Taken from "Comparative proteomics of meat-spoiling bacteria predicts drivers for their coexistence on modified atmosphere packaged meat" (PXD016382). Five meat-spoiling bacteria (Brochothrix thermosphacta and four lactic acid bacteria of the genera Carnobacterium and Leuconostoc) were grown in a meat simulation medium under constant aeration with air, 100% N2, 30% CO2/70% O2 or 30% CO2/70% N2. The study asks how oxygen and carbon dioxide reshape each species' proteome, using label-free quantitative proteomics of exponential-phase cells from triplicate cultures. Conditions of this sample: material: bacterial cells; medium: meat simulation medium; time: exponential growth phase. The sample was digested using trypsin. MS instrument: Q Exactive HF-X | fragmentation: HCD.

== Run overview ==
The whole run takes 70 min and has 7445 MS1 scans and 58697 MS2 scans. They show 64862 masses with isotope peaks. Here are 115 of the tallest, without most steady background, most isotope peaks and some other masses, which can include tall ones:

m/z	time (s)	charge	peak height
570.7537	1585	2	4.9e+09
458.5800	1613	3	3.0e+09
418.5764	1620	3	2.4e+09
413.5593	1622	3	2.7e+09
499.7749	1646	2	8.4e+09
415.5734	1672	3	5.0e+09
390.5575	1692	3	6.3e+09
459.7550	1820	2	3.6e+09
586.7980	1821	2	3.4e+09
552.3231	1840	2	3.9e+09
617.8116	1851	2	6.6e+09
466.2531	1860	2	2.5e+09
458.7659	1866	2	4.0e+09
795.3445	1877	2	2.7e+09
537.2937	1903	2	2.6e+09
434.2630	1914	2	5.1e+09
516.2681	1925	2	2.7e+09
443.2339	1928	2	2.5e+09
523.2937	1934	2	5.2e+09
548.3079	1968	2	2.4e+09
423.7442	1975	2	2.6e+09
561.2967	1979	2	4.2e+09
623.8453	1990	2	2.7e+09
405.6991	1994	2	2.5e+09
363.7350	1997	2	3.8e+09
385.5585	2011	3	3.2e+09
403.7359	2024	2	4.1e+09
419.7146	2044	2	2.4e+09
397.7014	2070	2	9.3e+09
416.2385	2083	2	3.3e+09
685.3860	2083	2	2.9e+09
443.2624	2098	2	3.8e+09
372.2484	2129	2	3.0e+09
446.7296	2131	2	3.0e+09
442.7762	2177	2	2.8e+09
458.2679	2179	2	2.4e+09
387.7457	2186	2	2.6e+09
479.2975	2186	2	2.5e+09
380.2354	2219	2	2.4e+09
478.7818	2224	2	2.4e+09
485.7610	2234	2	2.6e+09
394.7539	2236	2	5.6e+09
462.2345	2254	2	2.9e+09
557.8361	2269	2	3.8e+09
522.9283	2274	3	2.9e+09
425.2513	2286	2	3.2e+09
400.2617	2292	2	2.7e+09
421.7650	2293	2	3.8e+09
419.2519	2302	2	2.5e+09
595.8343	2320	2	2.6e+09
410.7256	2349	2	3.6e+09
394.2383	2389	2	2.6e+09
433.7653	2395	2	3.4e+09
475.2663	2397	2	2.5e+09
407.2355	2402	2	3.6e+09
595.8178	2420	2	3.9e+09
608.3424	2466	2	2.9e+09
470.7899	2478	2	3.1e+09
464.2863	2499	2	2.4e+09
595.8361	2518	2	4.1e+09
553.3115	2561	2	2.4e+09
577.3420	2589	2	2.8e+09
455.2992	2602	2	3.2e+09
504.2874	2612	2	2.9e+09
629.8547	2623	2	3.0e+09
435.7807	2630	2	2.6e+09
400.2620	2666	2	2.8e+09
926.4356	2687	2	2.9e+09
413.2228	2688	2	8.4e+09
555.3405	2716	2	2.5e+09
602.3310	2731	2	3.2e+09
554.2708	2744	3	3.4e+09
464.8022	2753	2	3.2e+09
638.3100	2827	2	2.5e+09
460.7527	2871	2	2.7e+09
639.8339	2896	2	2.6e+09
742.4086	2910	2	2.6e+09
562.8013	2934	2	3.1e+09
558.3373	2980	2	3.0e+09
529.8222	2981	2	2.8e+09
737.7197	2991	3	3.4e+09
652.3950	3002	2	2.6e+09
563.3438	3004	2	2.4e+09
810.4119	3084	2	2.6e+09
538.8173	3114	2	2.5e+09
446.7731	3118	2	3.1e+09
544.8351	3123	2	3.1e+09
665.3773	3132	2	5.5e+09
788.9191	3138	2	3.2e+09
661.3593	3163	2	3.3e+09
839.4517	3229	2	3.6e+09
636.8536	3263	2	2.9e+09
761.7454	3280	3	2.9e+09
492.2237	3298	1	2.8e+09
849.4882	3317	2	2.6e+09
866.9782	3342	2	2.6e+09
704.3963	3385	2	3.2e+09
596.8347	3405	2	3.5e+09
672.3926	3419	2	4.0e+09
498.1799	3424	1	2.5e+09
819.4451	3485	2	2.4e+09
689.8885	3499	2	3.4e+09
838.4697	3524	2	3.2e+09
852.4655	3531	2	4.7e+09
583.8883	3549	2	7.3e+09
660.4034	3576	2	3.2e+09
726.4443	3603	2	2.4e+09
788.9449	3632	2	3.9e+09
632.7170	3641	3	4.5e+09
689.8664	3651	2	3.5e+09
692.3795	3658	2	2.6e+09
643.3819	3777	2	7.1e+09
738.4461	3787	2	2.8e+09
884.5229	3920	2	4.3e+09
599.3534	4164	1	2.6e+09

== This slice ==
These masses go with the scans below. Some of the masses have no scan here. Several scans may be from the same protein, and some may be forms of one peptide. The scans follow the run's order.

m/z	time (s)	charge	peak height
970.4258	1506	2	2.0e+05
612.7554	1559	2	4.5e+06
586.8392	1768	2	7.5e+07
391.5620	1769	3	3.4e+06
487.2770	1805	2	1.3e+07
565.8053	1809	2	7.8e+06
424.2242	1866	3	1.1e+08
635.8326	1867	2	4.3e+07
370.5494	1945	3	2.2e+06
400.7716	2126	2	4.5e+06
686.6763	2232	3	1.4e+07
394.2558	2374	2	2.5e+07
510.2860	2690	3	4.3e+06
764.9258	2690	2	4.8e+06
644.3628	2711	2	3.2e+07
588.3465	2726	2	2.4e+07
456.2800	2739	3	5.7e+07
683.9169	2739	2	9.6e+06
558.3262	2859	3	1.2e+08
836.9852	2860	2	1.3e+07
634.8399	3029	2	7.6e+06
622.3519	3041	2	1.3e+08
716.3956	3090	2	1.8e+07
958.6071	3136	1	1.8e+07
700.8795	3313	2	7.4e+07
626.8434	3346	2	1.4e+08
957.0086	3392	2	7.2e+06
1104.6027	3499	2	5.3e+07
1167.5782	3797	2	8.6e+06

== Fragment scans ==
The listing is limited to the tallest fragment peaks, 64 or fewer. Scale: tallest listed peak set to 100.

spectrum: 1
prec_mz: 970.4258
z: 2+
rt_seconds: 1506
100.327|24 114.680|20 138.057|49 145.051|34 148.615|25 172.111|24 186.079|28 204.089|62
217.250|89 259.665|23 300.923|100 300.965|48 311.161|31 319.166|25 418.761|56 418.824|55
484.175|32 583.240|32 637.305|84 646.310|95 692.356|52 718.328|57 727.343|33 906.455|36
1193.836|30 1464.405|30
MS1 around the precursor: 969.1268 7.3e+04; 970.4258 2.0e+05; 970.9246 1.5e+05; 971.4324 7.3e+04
Fragment annotation: no ion series assigned
Top hit: no reliable match

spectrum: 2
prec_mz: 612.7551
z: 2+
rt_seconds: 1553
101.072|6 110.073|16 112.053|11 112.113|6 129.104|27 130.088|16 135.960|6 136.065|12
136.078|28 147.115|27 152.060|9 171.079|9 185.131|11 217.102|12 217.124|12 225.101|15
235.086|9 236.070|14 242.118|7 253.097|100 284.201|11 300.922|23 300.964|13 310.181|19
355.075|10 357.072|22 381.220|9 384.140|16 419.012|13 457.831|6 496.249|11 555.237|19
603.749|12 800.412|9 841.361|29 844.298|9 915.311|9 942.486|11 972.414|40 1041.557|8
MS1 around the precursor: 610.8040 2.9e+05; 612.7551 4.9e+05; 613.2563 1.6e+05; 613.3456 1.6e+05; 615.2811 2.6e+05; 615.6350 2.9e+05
Fragment annotation: 147.115 = y1 +K; 310.181 = y2 +Y; 381.220 = y3 +A; 496.249 = y4 +D; 841.361 = y7 +TED; 972.414 = y8 +M; 555.237 = y9^2 +H; 253.097 = b2 +DH; 384.140 = b3 +M; 844.298 = b7; 129.104 = y1-H2O; 130.088 = y1-NH3; 235.086 = b2-H2O; 225.101 = a2; 603.749 = precursor-H2O^2; 110.073 = immonium H; 136.078 = immonium Y
Top hit: DHMTEDDAYK, 0.99
From: Response regulator (eutV, A0A1D2L2J6)

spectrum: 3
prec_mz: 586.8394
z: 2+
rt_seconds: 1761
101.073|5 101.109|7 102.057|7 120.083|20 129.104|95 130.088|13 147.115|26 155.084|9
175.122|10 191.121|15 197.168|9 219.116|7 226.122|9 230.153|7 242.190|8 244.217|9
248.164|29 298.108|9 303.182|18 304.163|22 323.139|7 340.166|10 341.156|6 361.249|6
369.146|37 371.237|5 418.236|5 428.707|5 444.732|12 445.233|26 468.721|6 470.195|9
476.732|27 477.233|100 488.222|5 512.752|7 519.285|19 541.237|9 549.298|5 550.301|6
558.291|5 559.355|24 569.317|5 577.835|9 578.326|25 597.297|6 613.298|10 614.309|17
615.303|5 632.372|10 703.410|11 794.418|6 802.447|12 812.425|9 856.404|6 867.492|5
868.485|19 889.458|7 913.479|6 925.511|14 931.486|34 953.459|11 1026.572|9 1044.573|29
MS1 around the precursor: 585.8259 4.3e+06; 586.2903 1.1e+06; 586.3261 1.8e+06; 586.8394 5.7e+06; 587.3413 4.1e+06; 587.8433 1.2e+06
Fragment annotation: 147.115 = y1 +K; 248.164 = y2 +T; 361.249 = y3 +L; 559.355 = y5 +PT; 802.447 = y7 +NE; 931.486 = y8 +E; 1044.573 = y9 +L; 242.190 = b2 +KL; 371.237 = b3 +E; 812.425 = b7; 925.511 = b8 +L; 129.104 = y1-H2O; 130.088 = y1-NH3; 230.153 = y2-H2O; 913.479 = y8-H2O; 597.297 = b5-NH3; 794.418 = b7-H2O; 101.109 = a1; 577.835 = precursor-H2O^2; 578.326 = precursor-NH3^2; 470.195 = internal-ENEP; 102.057 = immonium E
Top hit: KLENEPTLTK, 0.99
From: Uncharacterized protein (CNY62_12390, A0A1D2LUR8)

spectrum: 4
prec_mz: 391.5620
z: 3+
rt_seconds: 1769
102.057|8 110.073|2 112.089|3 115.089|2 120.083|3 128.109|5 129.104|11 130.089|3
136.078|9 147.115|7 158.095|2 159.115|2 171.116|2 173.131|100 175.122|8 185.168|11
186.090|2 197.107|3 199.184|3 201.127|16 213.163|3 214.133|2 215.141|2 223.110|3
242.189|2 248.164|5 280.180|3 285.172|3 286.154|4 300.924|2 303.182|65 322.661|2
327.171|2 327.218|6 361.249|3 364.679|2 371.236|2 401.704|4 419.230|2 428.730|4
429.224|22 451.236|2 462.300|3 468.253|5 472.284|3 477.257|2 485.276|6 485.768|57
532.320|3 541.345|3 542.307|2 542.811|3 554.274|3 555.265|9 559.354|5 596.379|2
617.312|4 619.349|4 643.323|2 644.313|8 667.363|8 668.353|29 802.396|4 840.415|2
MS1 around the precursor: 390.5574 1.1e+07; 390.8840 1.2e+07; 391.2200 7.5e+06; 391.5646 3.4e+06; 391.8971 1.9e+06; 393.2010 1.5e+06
The same neutral mass as scan 3, at another charge and at about the same time. The peaks in common include scan 3's b2, b3, y1, y2, y3 and y5.
Fragment annotation: 147.115 = y1 +K; 248.164 = y2 +T; 361.249 = y3 +L; 462.300 = y4 +T; 559.354 = y5 +P; 280.180 = y5^2; 242.189 = b2 +KL; 371.236 = b3 +E; 485.276 = b4 +N; 129.104 = y1-H2O; 130.089 = y1-NH3; 541.345 = y5-H2O; 468.253 = b4-NH3; 102.057 = immonium E
Top hit: KLENEPTLTK, 0.90
From: Uncharacterized protein (CNY62_12390, A0A1D2LUR8)

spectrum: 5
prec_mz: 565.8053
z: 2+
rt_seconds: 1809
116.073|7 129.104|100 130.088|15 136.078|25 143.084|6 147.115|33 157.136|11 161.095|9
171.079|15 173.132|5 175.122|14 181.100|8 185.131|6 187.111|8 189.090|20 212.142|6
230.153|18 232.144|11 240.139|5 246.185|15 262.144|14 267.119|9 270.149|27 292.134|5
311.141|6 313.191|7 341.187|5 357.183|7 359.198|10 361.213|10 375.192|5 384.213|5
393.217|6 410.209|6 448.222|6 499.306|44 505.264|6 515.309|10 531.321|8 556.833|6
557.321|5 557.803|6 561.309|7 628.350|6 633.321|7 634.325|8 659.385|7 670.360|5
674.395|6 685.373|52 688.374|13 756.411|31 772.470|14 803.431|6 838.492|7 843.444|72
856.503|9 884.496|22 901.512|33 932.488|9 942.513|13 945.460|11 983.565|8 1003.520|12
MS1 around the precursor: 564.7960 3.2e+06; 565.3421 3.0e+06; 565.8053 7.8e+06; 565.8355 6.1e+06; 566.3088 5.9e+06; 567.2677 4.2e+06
Fragment annotation: 175.122 = y1 +R; 499.306 = y4 +PLN; 628.350 = y5 +E; 685.373 = y6 +G; 756.411 = y7 +A; 843.444 = y8 +S; 942.513 = y9 +V; 189.090 = b2 +ST; 375.192 = b4 +VS; 171.079 = b2-H2O; 270.149 = b3-H2O; 357.183 = b4-H2O; 161.095 = a2
Top hit: STVSAGEPLNR, 0.90
From: Acyl--CoA ligase (CNY62_06000, A0A1D2KGC6)
Probable second peptide in the scan: TKELQAVVDK [z=2] - 147.115 = y1; 230.153 = b2; 262.144 = y2; 359.198 = b3; 361.213 = y3; 531.321 = y5; 659.385 = y6; 772.470 = y7; 901.512 = y8

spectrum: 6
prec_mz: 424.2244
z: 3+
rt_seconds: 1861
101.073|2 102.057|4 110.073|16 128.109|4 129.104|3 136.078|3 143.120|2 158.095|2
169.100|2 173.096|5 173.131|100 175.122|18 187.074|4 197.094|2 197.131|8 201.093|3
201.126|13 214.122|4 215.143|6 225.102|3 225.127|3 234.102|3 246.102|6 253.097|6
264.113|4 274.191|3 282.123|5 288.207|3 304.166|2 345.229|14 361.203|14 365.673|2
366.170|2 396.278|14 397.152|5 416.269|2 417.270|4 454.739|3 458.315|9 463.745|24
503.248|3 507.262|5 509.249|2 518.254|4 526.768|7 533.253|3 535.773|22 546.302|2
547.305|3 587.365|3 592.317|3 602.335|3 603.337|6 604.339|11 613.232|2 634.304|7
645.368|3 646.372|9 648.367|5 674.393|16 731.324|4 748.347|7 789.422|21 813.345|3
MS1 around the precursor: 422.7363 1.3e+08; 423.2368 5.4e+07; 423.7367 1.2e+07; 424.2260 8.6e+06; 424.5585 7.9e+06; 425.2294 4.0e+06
Fragment annotation: 175.122 = y1 +R; 274.191 = y2 +V; 345.229 = y3 +A; 458.315 = y4 +I; 587.365 = y5 +E; 674.393 = y6 +S; 789.422 = y7 +D; 463.745 = y8^2 +H; 507.262 = y9^2 +S; 535.773 = y10^2 +G; 592.317 = y11^2 +L; 201.126 = b2 +SL; 813.345 = b8; 158.095 = y1-NH3; 454.739 = y8-H2O^2; 526.768 = y10-H2O^2; 173.131 = a2; 225.102 = internal-SH; 253.097 = internal-HD; 264.113 = internal-GSH-H2O; 282.123 = internal-GSH; 397.152 = internal-GSHD; 102.057 = immonium E; 110.073 = immonium H
Top hit: SLGSHDSEIAVR, 0.99
From: Uncharacterized protein (CNY62_12390, A0A1D2LUR8)

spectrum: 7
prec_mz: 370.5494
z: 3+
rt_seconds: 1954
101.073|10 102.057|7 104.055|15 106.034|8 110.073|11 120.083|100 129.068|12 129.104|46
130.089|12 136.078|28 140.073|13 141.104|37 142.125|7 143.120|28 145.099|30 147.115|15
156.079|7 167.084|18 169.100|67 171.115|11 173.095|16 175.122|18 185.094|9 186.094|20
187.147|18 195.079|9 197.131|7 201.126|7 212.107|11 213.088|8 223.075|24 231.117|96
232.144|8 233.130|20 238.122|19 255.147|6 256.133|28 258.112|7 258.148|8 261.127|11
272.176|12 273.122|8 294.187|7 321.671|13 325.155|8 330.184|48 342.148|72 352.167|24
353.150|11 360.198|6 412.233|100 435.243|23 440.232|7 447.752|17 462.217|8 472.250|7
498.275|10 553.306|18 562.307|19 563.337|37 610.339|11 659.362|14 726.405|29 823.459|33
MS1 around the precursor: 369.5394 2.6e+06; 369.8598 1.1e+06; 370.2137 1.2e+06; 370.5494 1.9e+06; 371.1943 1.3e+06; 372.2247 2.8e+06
Fragment annotation: 175.122 = y1 +R; 272.176 = y2 +P; 435.243 = y3 +Y; 563.337 = y4 +K; 726.405 = y5 +Y; 823.459 = y6 +P; 412.233 = y6^2; 447.752 = y7^2 +A; 498.275 = y8^2 +T; 255.147 = y2-NH3; 197.131 = b2-H2O; 187.147 = a2; 136.078 = immonium Y
Top hit: ITAPYKYPR selected as M+1, 0.99
From: Acyl--CoA ligase (CNY62_06000, A0A1D2KGC6)

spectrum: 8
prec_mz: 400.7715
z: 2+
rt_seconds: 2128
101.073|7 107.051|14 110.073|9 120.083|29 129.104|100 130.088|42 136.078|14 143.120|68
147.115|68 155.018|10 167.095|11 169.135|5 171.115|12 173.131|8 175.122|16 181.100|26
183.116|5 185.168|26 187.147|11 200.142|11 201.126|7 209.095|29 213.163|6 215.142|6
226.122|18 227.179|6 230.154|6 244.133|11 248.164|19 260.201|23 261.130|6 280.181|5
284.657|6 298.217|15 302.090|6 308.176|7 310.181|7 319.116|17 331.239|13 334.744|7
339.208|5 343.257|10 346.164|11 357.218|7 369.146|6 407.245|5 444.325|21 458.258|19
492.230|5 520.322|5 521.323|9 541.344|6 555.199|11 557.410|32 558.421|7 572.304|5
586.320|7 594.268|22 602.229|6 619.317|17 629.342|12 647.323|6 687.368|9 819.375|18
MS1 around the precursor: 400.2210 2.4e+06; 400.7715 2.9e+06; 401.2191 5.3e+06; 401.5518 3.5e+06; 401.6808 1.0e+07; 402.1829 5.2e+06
Fragment annotation: 147.115 = y1 +K; 260.201 = y2 +L; 331.239 = y3 +A; 444.325 = y4 +L; 557.410 = y5 +I; 343.257 = y6^2 +K; 244.133 = b2 +DK; 357.218 = b3 +I; 541.344 = b5 +LA; 129.104 = y1-H2O; 130.088 = y1-NH3; 334.744 = y6-NH3^2; 226.122 = b2-H2O; 339.208 = b3-H2O; 298.217 = internal-ILA
Top hit: DKILALK, 0.90

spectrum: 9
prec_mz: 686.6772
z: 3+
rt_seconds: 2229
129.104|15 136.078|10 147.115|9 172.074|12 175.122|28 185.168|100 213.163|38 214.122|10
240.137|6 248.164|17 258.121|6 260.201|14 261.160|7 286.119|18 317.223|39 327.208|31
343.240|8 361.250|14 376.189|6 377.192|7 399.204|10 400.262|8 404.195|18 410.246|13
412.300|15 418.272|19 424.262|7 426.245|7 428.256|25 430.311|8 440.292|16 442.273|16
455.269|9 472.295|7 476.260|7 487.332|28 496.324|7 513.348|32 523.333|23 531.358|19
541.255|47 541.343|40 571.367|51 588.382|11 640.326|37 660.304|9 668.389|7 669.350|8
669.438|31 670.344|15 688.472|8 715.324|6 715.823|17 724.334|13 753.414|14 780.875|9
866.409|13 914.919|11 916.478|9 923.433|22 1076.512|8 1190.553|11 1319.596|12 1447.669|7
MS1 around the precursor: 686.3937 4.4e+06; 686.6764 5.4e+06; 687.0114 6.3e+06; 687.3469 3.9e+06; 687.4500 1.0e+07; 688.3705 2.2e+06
Fragment annotation: 175.122 = y1 +R; 404.195 = y3 +ND; 541.255 = y4 +H; 640.326 = y5 +V; 753.414 = y6 +I; 916.478 = y7 +Y; 1076.512 = y8 +C[Carbamidomethyl]; 1190.553 = y9 +N; 1319.596 = y10 +E; 660.304 = y10^2; 1447.669 = y11 +Q; 724.334 = y11^2; 780.875 = y12^2 +I; 866.409 = y14^2 +GN; 923.433 = y15^2 +N; 213.163 = b2 +IV; 327.208 = b3 +N; 715.324 = y11-H2O^2; 715.823 = y11-NH3^2; 914.919 = y15-NH3^2; 185.168 = a2; 172.074 = internal-NG; 214.122 = internal-VN; 286.119 = internal-NGN; 399.204 = internal-NGNI; 136.078 = immonium Y
Top hit: IVNGNIQENC[Carbamidomethyl]YIVHNDR, 0.99
From: MBL fold metallo-hydrolase (yqgX, A0A1D2KCQ7)

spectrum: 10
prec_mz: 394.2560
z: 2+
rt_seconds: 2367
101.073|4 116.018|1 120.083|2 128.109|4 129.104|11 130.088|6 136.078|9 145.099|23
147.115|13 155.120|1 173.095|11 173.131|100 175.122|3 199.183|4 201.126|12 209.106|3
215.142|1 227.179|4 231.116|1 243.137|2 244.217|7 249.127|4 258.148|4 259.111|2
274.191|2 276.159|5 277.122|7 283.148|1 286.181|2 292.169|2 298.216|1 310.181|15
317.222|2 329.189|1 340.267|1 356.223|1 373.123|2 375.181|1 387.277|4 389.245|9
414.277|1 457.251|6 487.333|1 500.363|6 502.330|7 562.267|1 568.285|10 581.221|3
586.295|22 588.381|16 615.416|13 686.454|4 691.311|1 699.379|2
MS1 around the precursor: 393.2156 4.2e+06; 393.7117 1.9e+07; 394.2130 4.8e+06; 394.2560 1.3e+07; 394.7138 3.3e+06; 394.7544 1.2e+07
Fragment annotation: 147.115 = y1 +K; 276.159 = y2 +E; 389.245 = y3 +L; 502.330 = y4 +I; 615.416 = y5 +L; 686.454 = y6 +A; 173.095 = b2 +TA; 286.181 = b3 +L; 129.104 = y1-H2O; 130.088 = y1-NH3; 258.148 = y2-H2O; 145.099 = a2; 298.216 = internal-ALI; 340.267 = internal-LIL; 356.223 = internal-ILE
Top hit: TALILEK, 0.99
From: Acyl--CoA ligase (CNY62_06000, A0A1D2KGC6)

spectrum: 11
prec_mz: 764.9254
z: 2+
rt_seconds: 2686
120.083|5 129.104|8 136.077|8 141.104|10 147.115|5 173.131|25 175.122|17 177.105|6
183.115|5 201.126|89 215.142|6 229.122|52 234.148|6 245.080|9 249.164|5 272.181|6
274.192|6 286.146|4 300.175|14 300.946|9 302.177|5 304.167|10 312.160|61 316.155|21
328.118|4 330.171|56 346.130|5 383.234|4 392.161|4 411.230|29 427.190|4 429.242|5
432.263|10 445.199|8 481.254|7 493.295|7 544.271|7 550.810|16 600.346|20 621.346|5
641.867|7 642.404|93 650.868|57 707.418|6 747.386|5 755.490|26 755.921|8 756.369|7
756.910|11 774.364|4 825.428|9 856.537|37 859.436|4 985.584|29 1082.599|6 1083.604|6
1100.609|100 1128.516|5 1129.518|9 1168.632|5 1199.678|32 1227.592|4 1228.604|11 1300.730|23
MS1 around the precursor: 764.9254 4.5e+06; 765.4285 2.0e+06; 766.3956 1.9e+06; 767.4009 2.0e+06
Fragment annotation: 175.122 = y1 +R; 304.167 = y2 +E; 432.263 = y3 +K; 642.404 = y5 +PI; 755.490 = y6 +L; 856.537 = y7 +T; 985.584 = y8 +E; 493.295 = y8^2; 1100.609 = y9 +D; 550.810 = y9^2; 1199.678 = y10 +V; 600.346 = y10^2; 1300.730 = y11 +T; 650.868 = y11^2; 707.418 = y12^2 +I; 229.122 = b2 +DI; 330.171 = b3 +T; 429.242 = b4 +V; 544.271 = b5 +D; 774.364 = b7 +ET; 1082.599 = y9-H2O; 641.867 = y11-H2O^2; 312.160 = b3-H2O; 411.230 = b4-H2O; 201.126 = a2; 302.177 = a3; 755.921 = precursor-H2O^2; 215.142 = internal-IT; 245.080 = internal-DE; 316.155 = internal-TVD; 328.118 = internal-DET-H2O; 346.130 = internal-DET; 445.199 = internal-TVDE; 1083.604 = y9-H2O isotope
Top hit: DITVDETLPIKER, 0.99
From: Uncharacterized protein (CNY62_12390, A0A1D2LUR8)

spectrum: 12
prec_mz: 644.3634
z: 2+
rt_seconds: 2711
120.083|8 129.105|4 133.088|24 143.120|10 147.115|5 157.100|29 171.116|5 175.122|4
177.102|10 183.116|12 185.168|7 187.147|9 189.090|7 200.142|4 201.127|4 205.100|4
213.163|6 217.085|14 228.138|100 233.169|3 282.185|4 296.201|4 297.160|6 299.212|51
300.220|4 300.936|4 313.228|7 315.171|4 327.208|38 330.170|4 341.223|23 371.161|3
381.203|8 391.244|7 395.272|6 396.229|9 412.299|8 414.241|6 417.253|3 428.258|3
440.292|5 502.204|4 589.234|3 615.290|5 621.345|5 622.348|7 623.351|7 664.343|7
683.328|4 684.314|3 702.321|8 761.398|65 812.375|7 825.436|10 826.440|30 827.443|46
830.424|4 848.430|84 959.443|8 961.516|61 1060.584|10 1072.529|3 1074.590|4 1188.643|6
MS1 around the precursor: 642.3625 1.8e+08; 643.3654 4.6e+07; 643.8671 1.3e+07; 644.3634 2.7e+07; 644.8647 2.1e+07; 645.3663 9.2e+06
Fragment annotation: 147.115 = y1 +K; 391.244 = y3 +ML; 664.343 = y6 +GSE; 761.398 = y7 +P; 381.203 = y7^2; 848.430 = y8 +S; 961.516 = y9 +I; 1060.584 = y10 +V; 1188.643 = y12 +GA; 157.100 = b2 +VG; 228.138 = b3 +A; 327.208 = b4 +V; 440.292 = b5 +I; 830.424 = y8-H2O; 129.105 = a2; 200.142 = a3; 299.212 = a4; 412.299 = a5; 143.120 = internal-AV-CO; 171.116 = internal-AV; 183.116 = internal-IS-H2O; 185.168 = internal-VI-CO; 189.090 = internal-SE-CO; 201.127 = internal-IS; 213.163 = internal-VI; 217.085 = internal-SE; 341.223 = internal-GAVI; 371.161 = internal-PGSE; 502.204 = internal-PGSEM; 615.290 = internal-PGSEML
Top hit: VGAVISPGSEMLK, 0.99
From: Acyl--CoA ligase (CNY62_06000, A0A1D2KGC6)

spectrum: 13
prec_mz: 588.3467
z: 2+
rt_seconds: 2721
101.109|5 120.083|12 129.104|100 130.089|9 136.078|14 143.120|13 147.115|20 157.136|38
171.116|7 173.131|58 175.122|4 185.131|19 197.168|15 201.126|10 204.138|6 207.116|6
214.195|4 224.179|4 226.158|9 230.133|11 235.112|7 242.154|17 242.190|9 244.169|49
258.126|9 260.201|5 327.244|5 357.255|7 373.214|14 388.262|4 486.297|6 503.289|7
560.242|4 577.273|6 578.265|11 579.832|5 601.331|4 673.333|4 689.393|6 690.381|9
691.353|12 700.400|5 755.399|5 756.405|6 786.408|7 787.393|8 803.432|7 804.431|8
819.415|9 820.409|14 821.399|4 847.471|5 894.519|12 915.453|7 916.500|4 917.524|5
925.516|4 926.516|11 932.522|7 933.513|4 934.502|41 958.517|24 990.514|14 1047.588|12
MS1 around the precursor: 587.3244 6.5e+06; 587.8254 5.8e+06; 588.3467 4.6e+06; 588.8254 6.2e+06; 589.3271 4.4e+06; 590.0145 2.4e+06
Fragment annotation: 147.115 = y1 +K; 244.169 = y2 +P; 357.255 = y3 +L; 486.297 = y4 +E; 601.331 = y5 +D; 700.400 = y6 +V; 847.471 = y7 +F; 934.502 = y8 +S; 1047.588 = y9 +I; 242.190 = b2 +KI; 932.522 = b8; 129.104 = y1-H2O; 130.089 = y1-NH3; 226.158 = y2-H2O; 916.500 = y8-H2O; 224.179 = b2-H2O; 101.109 = a1; 214.195 = a2; 579.832 = precursor-NH3^2; 120.083 = immonium F
Top hit: KISFVDELPK, 0.99
From: Acyl--CoA ligase (CNY62_06000, A0A1D2KGC6)

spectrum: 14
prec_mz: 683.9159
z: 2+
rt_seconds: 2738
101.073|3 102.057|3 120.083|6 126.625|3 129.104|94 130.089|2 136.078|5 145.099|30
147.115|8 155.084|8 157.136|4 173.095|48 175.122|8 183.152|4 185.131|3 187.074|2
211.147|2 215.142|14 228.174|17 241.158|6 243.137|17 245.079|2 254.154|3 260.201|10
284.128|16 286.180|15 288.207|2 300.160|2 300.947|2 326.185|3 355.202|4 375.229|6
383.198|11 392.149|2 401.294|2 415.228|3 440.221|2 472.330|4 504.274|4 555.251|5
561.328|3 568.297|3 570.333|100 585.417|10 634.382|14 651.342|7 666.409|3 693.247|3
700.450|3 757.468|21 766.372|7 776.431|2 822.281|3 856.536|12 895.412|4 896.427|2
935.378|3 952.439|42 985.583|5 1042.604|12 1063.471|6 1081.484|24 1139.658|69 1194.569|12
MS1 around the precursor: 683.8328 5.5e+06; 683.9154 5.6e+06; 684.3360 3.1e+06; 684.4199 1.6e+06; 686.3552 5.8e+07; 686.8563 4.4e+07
Fragment annotation: 175.122 = y1 +R; 288.207 = y2 +L; 401.294 = y3 +I; 472.330 = y4 +A; 585.417 = y5 +I; 700.450 = y6 +D; 757.468 = y7 +G; 856.536 = y8 +V; 985.583 = y9 +E; 1042.604 = y10 +G; 1139.658 = y11 +P; 570.333 = y11^2; 634.382 = y12^2 +K; 228.174 = b2 +VK; 561.328 = y11-H2O^2; 211.147 = b2-NH3; 383.198 = b8-NH3^2; 284.128 = internal-PGE; 300.160 = internal-DIA; 440.221 = internal-PGEVG; 555.251 = internal-PGEVGD; 102.057 = immonium E
Top hit: VKPGEVGDIAILR, 0.99
From: Acyl--CoA ligase (CNY62_06000, A0A1D2KGC6)
Probable second peptide in the scan: TALEGEDFEDIK [z=2] - 147.115 = y1; 173.095 = b2; 260.201 = y2; 286.180 = b3; 375.229 = y3; 415.228 = b4; 504.274 = y4; 651.342 = y5; 766.372 = y6; 895.412 = y7; 952.439 = y8; 1081.484 = y9; 1194.569 = y10

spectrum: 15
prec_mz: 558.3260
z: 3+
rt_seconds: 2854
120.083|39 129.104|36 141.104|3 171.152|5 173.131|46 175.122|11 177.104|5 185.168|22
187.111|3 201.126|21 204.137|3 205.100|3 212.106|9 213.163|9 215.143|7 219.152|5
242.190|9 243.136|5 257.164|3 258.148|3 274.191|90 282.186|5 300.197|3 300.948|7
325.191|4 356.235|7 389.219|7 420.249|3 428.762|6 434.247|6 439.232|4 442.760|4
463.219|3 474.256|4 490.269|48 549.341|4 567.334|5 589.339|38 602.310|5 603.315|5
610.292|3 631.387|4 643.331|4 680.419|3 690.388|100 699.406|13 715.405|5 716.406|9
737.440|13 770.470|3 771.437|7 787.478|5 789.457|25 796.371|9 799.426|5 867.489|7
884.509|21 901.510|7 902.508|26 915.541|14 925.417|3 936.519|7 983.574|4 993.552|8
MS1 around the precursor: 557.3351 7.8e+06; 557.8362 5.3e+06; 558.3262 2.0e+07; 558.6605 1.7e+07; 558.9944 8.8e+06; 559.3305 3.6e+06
Fragment annotation: 175.122 = y1 +R; 274.191 = y2 +V; 389.219 = y3 +D; 490.269 = y4 +T; 589.339 = y5 +V; 690.388 = y6 +T; 789.457 = y7 +V; 993.552 = y9 +GF; 242.190 = b2 +LK; 356.235 = b3 +N; 567.334 = b5 +PN; 680.419 = b6 +L; 737.440 = b7 +G; 884.509 = b8 +F; 442.760 = b8^2; 983.574 = b9 +V; 257.164 = y2-NH3; 867.489 = b8-NH3; 434.247 = b8-NH3^2; 173.131 = internal-VT-CO; 177.104 = internal-GF-CO; 201.126 = internal-VT; 205.100 = internal-GF; 212.106 = internal-NP; 282.186 = internal-VTV-H2O; 300.197 = internal-VTV; 325.191 = internal-PNL; 120.083 = immonium F
Top hit: LKNPNLGFVTVTDVR, 0.99
From: Ribosome-binding factor A (rbfA, A0A1D2K5S2)

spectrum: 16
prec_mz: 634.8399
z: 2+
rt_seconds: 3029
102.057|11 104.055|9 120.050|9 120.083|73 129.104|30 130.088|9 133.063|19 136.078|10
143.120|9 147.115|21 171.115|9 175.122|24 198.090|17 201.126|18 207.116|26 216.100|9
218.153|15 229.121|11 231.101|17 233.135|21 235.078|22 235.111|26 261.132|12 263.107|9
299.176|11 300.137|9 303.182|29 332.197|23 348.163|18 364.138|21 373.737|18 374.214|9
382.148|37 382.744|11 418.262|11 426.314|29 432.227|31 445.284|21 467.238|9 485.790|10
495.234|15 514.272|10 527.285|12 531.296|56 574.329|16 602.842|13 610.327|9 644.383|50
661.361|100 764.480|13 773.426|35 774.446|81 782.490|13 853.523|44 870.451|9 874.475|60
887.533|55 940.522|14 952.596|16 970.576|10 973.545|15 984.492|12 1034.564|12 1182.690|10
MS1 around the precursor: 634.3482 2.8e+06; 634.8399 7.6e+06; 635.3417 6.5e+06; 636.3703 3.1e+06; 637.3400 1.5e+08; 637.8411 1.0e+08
Fragment annotation: 147.115 = y1 +K; 218.153 = y2 +A; 332.197 = y3 +N; 445.284 = y4 +L; 574.329 = y5 +E; 661.361 = y6 +S; 774.446 = y7 +L; 887.533 = y8 +L; 1034.564 = y9 +M[Oxidation]; 235.111 = b2 +FS; 382.148 = b3 +M[Oxidation]; 495.234 = b4 +L; 129.104 = y1-H2O; 130.088 = y1-NH3; 201.126 = y2-NH3; 970.576 = y9-CH4SO; 364.138 = b3-H2O; 207.116 = a2; 467.238 = a4; 602.842 = precursor-CH4SO^2; 233.135 = internal-M[Oxidation]L-CO; 235.078 = internal-SM[Oxidation]; 261.132 = internal-M[Oxidation]L; 299.176 = internal-LNA; 348.163 = internal-SM[Oxidation]L; 374.214 = internal-M[Oxidation]LL; 102.057 = immonium E; 104.055 = immonium M; 120.083 = immonium F
Top hit: FSM[Oxidation]LLSELNAK, 0.99
From: Uncharacterized protein (CNY62_12390, A0A1D2LUR8)

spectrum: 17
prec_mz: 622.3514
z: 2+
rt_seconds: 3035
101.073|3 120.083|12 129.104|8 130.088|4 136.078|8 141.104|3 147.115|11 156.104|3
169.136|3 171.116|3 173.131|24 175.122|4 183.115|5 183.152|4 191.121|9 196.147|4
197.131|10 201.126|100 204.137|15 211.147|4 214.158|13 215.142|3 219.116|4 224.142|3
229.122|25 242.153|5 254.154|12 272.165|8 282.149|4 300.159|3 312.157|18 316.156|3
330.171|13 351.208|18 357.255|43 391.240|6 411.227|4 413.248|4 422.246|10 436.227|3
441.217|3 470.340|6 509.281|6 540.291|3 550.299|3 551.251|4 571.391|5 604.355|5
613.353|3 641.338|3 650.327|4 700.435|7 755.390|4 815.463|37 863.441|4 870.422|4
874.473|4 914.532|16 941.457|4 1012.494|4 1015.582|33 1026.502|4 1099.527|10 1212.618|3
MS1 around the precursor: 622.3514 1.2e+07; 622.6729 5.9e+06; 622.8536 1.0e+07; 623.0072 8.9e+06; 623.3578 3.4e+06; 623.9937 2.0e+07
Compared with scan 11, the neutral mass is about 285.15 Da lighter. Shared peaks include scan 11's b2 and b3. Moved by the same mass: that scan's y3 to 147.115 (y1 here), y5 to 357.255 (y3 here), y6 to 470.340 (y4 here), y7 to 571.391 (y5 here), y8 to 700.435 (y6 here).
Fragment annotation: 147.115 = y1 +K; 357.255 = y3 +PI; 470.340 = y4 +L; 571.391 = y5 +T; 700.435 = y6 +E; 815.463 = y7 +D; 914.532 = y8 +V; 1015.582 = y9 +T; 229.122 = b2 +DI; 330.171 = b3 +T; 129.104 = y1-H2O; 130.088 = y1-NH3; 312.157 = b3-H2O; 411.227 = b4-H2O; 201.126 = a2; 613.353 = precursor-H2O^2; 183.152 = internal-LP-CO; 197.131 = internal-IT-H2O; 211.147 = internal-LP; 215.142 = internal-IT; 316.156 = internal-TVD
Top hit: DITVDETLPIK, 0.99
From: Uncharacterized protein (CNY62_12390, A0A1D2LUR8)
Probable second peptide in the scan: QLPTTLISAADNTVEHR [z=3] - 175.122 = y1; 242.153 = b2; 755.390 = y6; 870.422 = y7; 941.457 = y8; 1012.494 = y9; 1099.527 = y10; 1212.618 = y11

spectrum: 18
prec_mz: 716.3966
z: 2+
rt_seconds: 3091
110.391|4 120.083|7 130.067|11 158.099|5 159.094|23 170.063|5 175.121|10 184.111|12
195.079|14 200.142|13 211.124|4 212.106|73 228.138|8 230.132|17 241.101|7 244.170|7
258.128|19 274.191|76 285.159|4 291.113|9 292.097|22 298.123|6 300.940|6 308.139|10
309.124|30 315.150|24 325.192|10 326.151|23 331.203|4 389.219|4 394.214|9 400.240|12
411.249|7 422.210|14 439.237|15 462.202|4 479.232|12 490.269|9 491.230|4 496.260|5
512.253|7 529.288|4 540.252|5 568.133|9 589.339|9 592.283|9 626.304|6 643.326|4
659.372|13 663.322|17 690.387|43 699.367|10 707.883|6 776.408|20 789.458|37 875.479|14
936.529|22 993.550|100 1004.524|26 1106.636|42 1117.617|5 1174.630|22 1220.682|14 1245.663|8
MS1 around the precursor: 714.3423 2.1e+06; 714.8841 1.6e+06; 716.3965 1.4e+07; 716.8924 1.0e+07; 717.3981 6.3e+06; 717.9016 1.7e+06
Relative to scan 15, the neutral mass is about 241.18 Da lighter. Recurring here: that scan's y1, y2, y3, y4, y5, y6, y7 and y9. Moved by the same mass: scan 15's b5 to 326.151 (b3 here), b6 to 439.237 (b4 here), b7 to 496.260 (b5 here), b8 to 643.326 (b6 here).
Fragment annotation: 175.121 = y1 +R; 274.191 = y2 +V; 389.219 = y3 +D; 490.269 = y4 +T; 589.339 = y5 +V; 690.387 = y6 +T; 789.458 = y7 +V; 936.529 = y8 +F; 993.550 = y9 +G; 1106.636 = y10 +L; 1220.682 = y11 +N; 659.372 = y12^2 +P; 212.106 = b2 +NP; 326.151 = b3 +N; 439.237 = b4 +L; 496.260 = b5 +G; 643.326 = b6 +F; 195.079 = b2-NH3; 308.139 = b3-H2O; 309.124 = b3-NH3; 422.210 = b4-NH3; 479.232 = b5-NH3; 626.304 = b6-NH3; 184.111 = a2; 707.883 = precursor-NH3^2; 200.142 = internal-NL-CO; 228.138 = internal-NL; 285.159 = internal-NLG; 325.192 = internal-PNL; 529.288 = internal-PNLGF; 120.083 = immonium F
Top hit: NPNLGFVTVTDVR, 0.99
From: Ribosome-binding factor A (rbfA, A0A1D2K5S2)
Probable second peptide in the scan: WAGIEVIATC[Carbamidomethyl]SPK [z=2] - 244.170 = y2; 258.128 = b2; 315.150 = b3; 331.203 = y3; 592.283 = y5; 663.322 = y6; 776.408 = y7; 875.479 = y8; 1004.524 = y9; 1174.630 = y11; 1245.663 = y12

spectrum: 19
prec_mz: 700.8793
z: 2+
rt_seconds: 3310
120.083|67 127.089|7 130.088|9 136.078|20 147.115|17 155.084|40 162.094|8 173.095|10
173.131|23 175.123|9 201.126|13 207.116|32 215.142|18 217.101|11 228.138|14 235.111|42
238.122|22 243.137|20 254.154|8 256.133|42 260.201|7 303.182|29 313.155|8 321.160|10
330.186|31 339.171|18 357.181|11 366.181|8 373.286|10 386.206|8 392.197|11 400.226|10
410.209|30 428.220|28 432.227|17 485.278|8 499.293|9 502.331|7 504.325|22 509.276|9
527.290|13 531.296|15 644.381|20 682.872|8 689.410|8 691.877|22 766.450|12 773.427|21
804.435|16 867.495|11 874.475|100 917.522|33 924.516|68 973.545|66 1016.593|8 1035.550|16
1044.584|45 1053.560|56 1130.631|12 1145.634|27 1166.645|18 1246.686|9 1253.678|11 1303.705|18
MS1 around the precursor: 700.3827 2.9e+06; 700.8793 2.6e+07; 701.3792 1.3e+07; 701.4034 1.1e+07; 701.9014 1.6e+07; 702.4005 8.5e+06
Fragment annotation: 147.115 = y1 +K; 260.201 = y2 +I; 373.286 = y3 +L; 502.331 = y4 +E; 766.450 = y6 +TY; 867.495 = y7 +T; 924.516 = y8 +G; 1053.560 = y9 +E; 1166.645 = y10 +I; 1253.678 = y11 +S; 235.111 = b2 +FS; 130.088 = y1-NH3; 1035.550 = y9-H2O; 217.101 = b2-H2O; 330.186 = b3-H2O; 207.116 = a2; 691.877 = precursor-H2O^2; 120.083 = immonium F; 136.078 = immonium Y
Top hit: FSIEGTTYELIK, 0.99
From: Uncharacterized protein (CNY62_12390, A0A1D2LUR8)
Probable second peptide in the scan: ASINVIDNAPLFK [z=2] - 386.206 = b4; 485.278 = b5; 504.325 = y4; 689.410 = y6; 804.435 = y7; 917.522 = y8; 1016.593 = y9; 1130.631 = y10

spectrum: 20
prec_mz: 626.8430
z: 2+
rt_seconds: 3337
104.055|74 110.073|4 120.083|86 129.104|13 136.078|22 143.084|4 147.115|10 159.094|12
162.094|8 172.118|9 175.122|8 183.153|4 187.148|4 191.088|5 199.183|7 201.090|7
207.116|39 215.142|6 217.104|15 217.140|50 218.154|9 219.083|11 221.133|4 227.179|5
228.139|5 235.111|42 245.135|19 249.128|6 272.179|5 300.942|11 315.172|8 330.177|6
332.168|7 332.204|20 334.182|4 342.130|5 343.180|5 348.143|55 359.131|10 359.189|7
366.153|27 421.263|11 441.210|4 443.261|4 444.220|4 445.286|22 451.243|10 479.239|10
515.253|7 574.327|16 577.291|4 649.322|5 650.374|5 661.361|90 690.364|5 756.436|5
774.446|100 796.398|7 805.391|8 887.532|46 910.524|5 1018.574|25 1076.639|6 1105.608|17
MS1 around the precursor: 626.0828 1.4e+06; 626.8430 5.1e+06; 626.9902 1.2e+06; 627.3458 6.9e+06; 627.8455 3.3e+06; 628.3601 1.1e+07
Relative to scan 16, the neutral mass is about 15.99 Da lighter. Recurring here: that scan's b2, y1, y2, y4, y5, y6, y7 and y8. Moved by the same mass: scan 16's b3 to 366.153, b4 to 479.239, y9 to 1018.574.
Fragment annotation: 147.115 = y1 +K; 218.154 = y2 +A; 445.286 = y4 +LN; 574.327 = y5 +E; 661.361 = y6 +S; 774.446 = y7 +L; 887.532 = y8 +L; 1018.574 = y9 +M; 1105.608 = y10 +S; 235.111 = b2 +FS; 366.153 = b3 +M; 479.239 = b4 +L; 129.104 = y1-H2O; 315.172 = y3-NH3; 756.436 = y7-H2O; 348.143 = b3-H2O; 207.116 = a2; 451.243 = a4; 191.088 = internal-SM-CO; 199.183 = internal-LL-CO; 217.140 = internal-ML-CO; 219.083 = internal-SM; 227.179 = internal-LL; 228.139 = internal-LN; 245.135 = internal-ML; 332.168 = internal-SML; 104.055 = immonium M; 120.083 = immonium F
Top hit: FSMLLSELNAK, 0.99
From: Uncharacterized protein (CNY62_12390, A0A1D2LUR8)

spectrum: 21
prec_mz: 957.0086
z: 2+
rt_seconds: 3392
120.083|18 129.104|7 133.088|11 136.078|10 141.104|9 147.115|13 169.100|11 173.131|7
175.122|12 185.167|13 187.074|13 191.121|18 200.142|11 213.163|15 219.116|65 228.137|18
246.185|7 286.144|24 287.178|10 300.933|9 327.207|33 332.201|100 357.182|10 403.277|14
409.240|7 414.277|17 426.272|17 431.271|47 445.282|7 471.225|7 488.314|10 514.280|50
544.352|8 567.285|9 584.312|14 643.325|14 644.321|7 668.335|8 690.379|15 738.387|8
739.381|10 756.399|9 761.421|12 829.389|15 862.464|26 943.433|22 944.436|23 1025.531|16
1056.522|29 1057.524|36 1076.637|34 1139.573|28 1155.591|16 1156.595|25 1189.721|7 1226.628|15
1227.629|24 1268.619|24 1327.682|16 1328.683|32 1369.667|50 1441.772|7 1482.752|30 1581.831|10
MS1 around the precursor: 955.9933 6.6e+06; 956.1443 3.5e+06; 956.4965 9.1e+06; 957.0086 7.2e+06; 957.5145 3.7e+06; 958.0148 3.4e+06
Fragment annotation: 147.115 = y1 +K; 246.185 = y2 +V; 488.314 = y4 +EL; 690.379 = y6 +SD; 761.421 = y7 +A; 862.464 = y8 +T; 1025.531 = y9 +Y; 1139.573 = y10 +N; 1268.619 = y11 +E; 1369.667 = y12 +T; 1482.752 = y13 +L; 1581.831 = y14 +V; 219.116 = b2 +AF; 332.201 = b3 +I; 431.271 = b4 +V; 544.352 = b5 +L; 129.104 = y1-H2O; 191.121 = a2; 403.277 = a4; 185.167 = internal-IV-CO; 213.163 = internal-IV; 120.083 = immonium F; 136.078 = immonium Y
Top hit: AFIVLTENYTASDELVK, 0.99
From: Acyl--CoA ligase (CNY62_06000, A0A1D2KGC6)
Probable second peptide in the scan: DAVANLTAVLNGEEPQNR [z=2] - 175.122 = y1; 187.074 = b2; 286.144 = b3; 357.182 = b4; 471.225 = b5; 514.280 = y4; 584.312 = b6; 643.325 = y5; 756.399 = b8; 829.389 = y7; 943.433 = y8; 1056.522 = y9; 1155.591 = y10; 1226.628 = y11; 1327.682 = y12

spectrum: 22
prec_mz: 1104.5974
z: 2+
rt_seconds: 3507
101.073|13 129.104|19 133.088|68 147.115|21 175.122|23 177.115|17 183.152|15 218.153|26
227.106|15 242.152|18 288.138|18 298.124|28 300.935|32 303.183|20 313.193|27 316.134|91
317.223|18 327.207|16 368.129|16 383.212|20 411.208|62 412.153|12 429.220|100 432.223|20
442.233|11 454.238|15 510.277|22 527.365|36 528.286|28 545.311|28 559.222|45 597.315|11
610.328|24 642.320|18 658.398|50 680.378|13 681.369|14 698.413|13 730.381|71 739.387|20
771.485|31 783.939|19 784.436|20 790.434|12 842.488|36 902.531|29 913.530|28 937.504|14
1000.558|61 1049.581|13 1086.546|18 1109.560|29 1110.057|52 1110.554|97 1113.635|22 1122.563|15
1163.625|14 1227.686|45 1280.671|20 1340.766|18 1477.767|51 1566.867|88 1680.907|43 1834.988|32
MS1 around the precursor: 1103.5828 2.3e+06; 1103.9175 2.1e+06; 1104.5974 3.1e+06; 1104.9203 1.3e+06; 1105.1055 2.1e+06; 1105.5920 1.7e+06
Fragment annotation: 147.115 = y1 +K; 218.153 = y2 +A; 317.223 = y3 +V; 527.365 = y5 +PI; 842.488 = y9; 913.530 = y10 +A; 1000.558 = y11 +S; 1113.635 = y12 +L; 1227.686 = y13 +N; 1340.766 = y14 +L; 1566.867 = y16 +PE; 783.939 = y16^2; 1680.907 = y17 +N; 316.134 = b2 +EW; 429.220 = b3 +L; 528.286 = b4 +V; 739.387 = b6 +NP; 129.104 = y1-H2O; 298.124 = b2-H2O; 411.208 = b3-H2O; 510.277 = b4-H2O; 288.138 = a2; 227.106 = internal-PE; 327.207 = internal-LVN; 454.238 = internal-NPEL; 784.436 = y16^2 isotope
Top hit: EWLVNPELNLSAGSGNPIVAK, 0.90
From: MBL fold metallo-hydrolase (yqgX, A0A1D2KCQ7)

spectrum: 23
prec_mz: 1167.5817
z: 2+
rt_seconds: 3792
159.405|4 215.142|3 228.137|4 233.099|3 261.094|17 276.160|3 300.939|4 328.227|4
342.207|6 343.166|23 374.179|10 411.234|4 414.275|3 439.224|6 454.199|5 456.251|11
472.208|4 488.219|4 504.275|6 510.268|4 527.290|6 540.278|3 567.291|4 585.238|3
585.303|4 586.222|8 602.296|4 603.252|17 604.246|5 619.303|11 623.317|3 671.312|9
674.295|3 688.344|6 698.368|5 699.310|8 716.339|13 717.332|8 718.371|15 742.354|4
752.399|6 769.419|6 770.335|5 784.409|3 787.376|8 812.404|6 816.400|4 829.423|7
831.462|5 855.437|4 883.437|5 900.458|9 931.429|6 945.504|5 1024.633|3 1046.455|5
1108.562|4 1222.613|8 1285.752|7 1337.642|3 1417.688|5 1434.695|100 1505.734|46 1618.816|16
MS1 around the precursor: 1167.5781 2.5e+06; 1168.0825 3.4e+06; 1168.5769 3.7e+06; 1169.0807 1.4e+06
Fragment annotation: 276.160 = y2 +EK; 504.275 = y4 +DI; 619.303 = y5 +D; 718.371 = y6 +V; 831.462 = y7 +I; 945.504 = y8 +N; 1108.562 = y9 +Y; 1222.613 = y10 +N; 1337.642 = y11 +D; 1434.695 = y12 +P; 1505.734 = y13 +A; 1618.816 = y14 +L; 261.094 = b2 +ME; 374.179 = b3 +L; 488.219 = b4 +N; 603.252 = b5 +D; 716.339 = b6 +L; 829.423 = b7 +L; 900.458 = b8 +A; 585.238 = b5-H2O; 586.222 = b5-NH3; 699.310 = b6-NH3; 812.404 = b7-NH3; 883.437 = b8-NH3; 233.099 = a2; 688.344 = a6; 228.137 = internal-LN; 342.207 = internal-DLL; 343.166 = internal-LND; 456.251 = internal-LNDL; 472.208 = internal-ELND; 604.246 = internal-PDNYN; 717.332 = internal-PDNYNI
Top hit: MELNDLLAPDNYNIVDDIEK, 0.99
From: Acyl--CoA ligase (CNY62_06000, A0A1D2KGC6)

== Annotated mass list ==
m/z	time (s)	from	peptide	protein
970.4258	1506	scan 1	no label	-
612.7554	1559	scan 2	DHMTEDDAYK	eutV
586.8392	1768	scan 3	KLENEPTLTK	Uncharacterized protein (A0A1D2LUR8)
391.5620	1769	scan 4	KLENEPTLTK	Uncharacterized protein (A0A1D2LUR8)
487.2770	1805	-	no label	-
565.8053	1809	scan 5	STVSAGEPLNR	Acyl--CoA ligase (A0A1D2KGC6)
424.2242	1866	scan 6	SLGSHDSEIAVR	Uncharacterized protein (A0A1D2LUR8)
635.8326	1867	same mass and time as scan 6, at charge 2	SLGSHDSEIAVR	Uncharacterized protein (A0A1D2LUR8)
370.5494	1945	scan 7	ITAPYKYPR selected as M+1	Acyl--CoA ligase (A0A1D2KGC6)
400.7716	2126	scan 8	DKILALK	-
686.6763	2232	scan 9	IVNGNIQENC[Carbamidomethyl]YIVHNDR	yqgX
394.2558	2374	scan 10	TALILEK	Acyl--CoA ligase (A0A1D2KGC6)
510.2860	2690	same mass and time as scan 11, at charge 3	DITVDETLPIKER	Uncharacterized protein (A0A1D2LUR8)
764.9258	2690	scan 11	DITVDETLPIKER	Uncharacterized protein (A0A1D2LUR8)
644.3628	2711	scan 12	VGAVISPGSEMLK	Acyl--CoA ligase (A0A1D2KGC6)
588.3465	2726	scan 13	KISFVDELPK	Acyl--CoA ligase (A0A1D2KGC6)
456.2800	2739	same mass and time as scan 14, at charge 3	VKPGEVGDIAILR	Acyl--CoA ligase (A0A1D2KGC6)
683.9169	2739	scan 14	VKPGEVGDIAILR	Acyl--CoA ligase (A0A1D2KGC6)
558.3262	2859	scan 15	LKNPNLGFVTVTDVR	rbfA
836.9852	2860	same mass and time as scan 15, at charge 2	LKNPNLGFVTVTDVR	rbfA
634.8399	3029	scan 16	FSM[Oxidation]LLSELNAK	Uncharacterized protein (A0A1D2LUR8)
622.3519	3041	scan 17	DITVDETLPIK	Uncharacterized protein (A0A1D2LUR8)
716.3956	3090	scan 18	NPNLGFVTVTDVR	rbfA
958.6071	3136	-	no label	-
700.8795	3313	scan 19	FSIEGTTYELIK	Uncharacterized protein (A0A1D2LUR8)
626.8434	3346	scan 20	FSMLLSELNAK	Uncharacterized protein (A0A1D2LUR8)
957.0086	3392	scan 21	AFIVLTENYTASDELVK	Acyl--CoA ligase (A0A1D2KGC6)
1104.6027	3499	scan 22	EWLVNPELNLSAGSGNPIVAK	yqgX
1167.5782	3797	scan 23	MELNDLLAPDNYNIVDDIEK	Acyl--CoA ligase (A0A1D2KGC6)

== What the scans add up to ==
- Scans 3, 4, 6, 11, 16, 17, 19 and 20: 6 peptides of Uncharacterized protein (CNY62_12390, A0A1D2LUR8). These scans cover residues 23-34, 82-93, 209-219, 235-247 and 258-267 of its 275 residues.
- Scans 5, 7, 10, 12, 13, 14, 21 and 23: 8 peptides of Acyl--CoA ligase (CNY62_06000, A0A1D2KGC6). These scans cover residues 1-20, 26-32, 87-99, 291-301, 360-372, 462-478 and 487-505 of its 521 residues.
- Scans 9 and 22: 2 peptides of MBL fold metallo-hydrolase (yqgX, A0A1D2KCQ7). These scans cover residues 7-23 and 83-103 of its 205 residues.
- Scans 15 and 18: 2 peptides of Ribosome-binding factor A (rbfA, A0A1D2K5S2). These scans cover residues 25-39 of its 115 residues.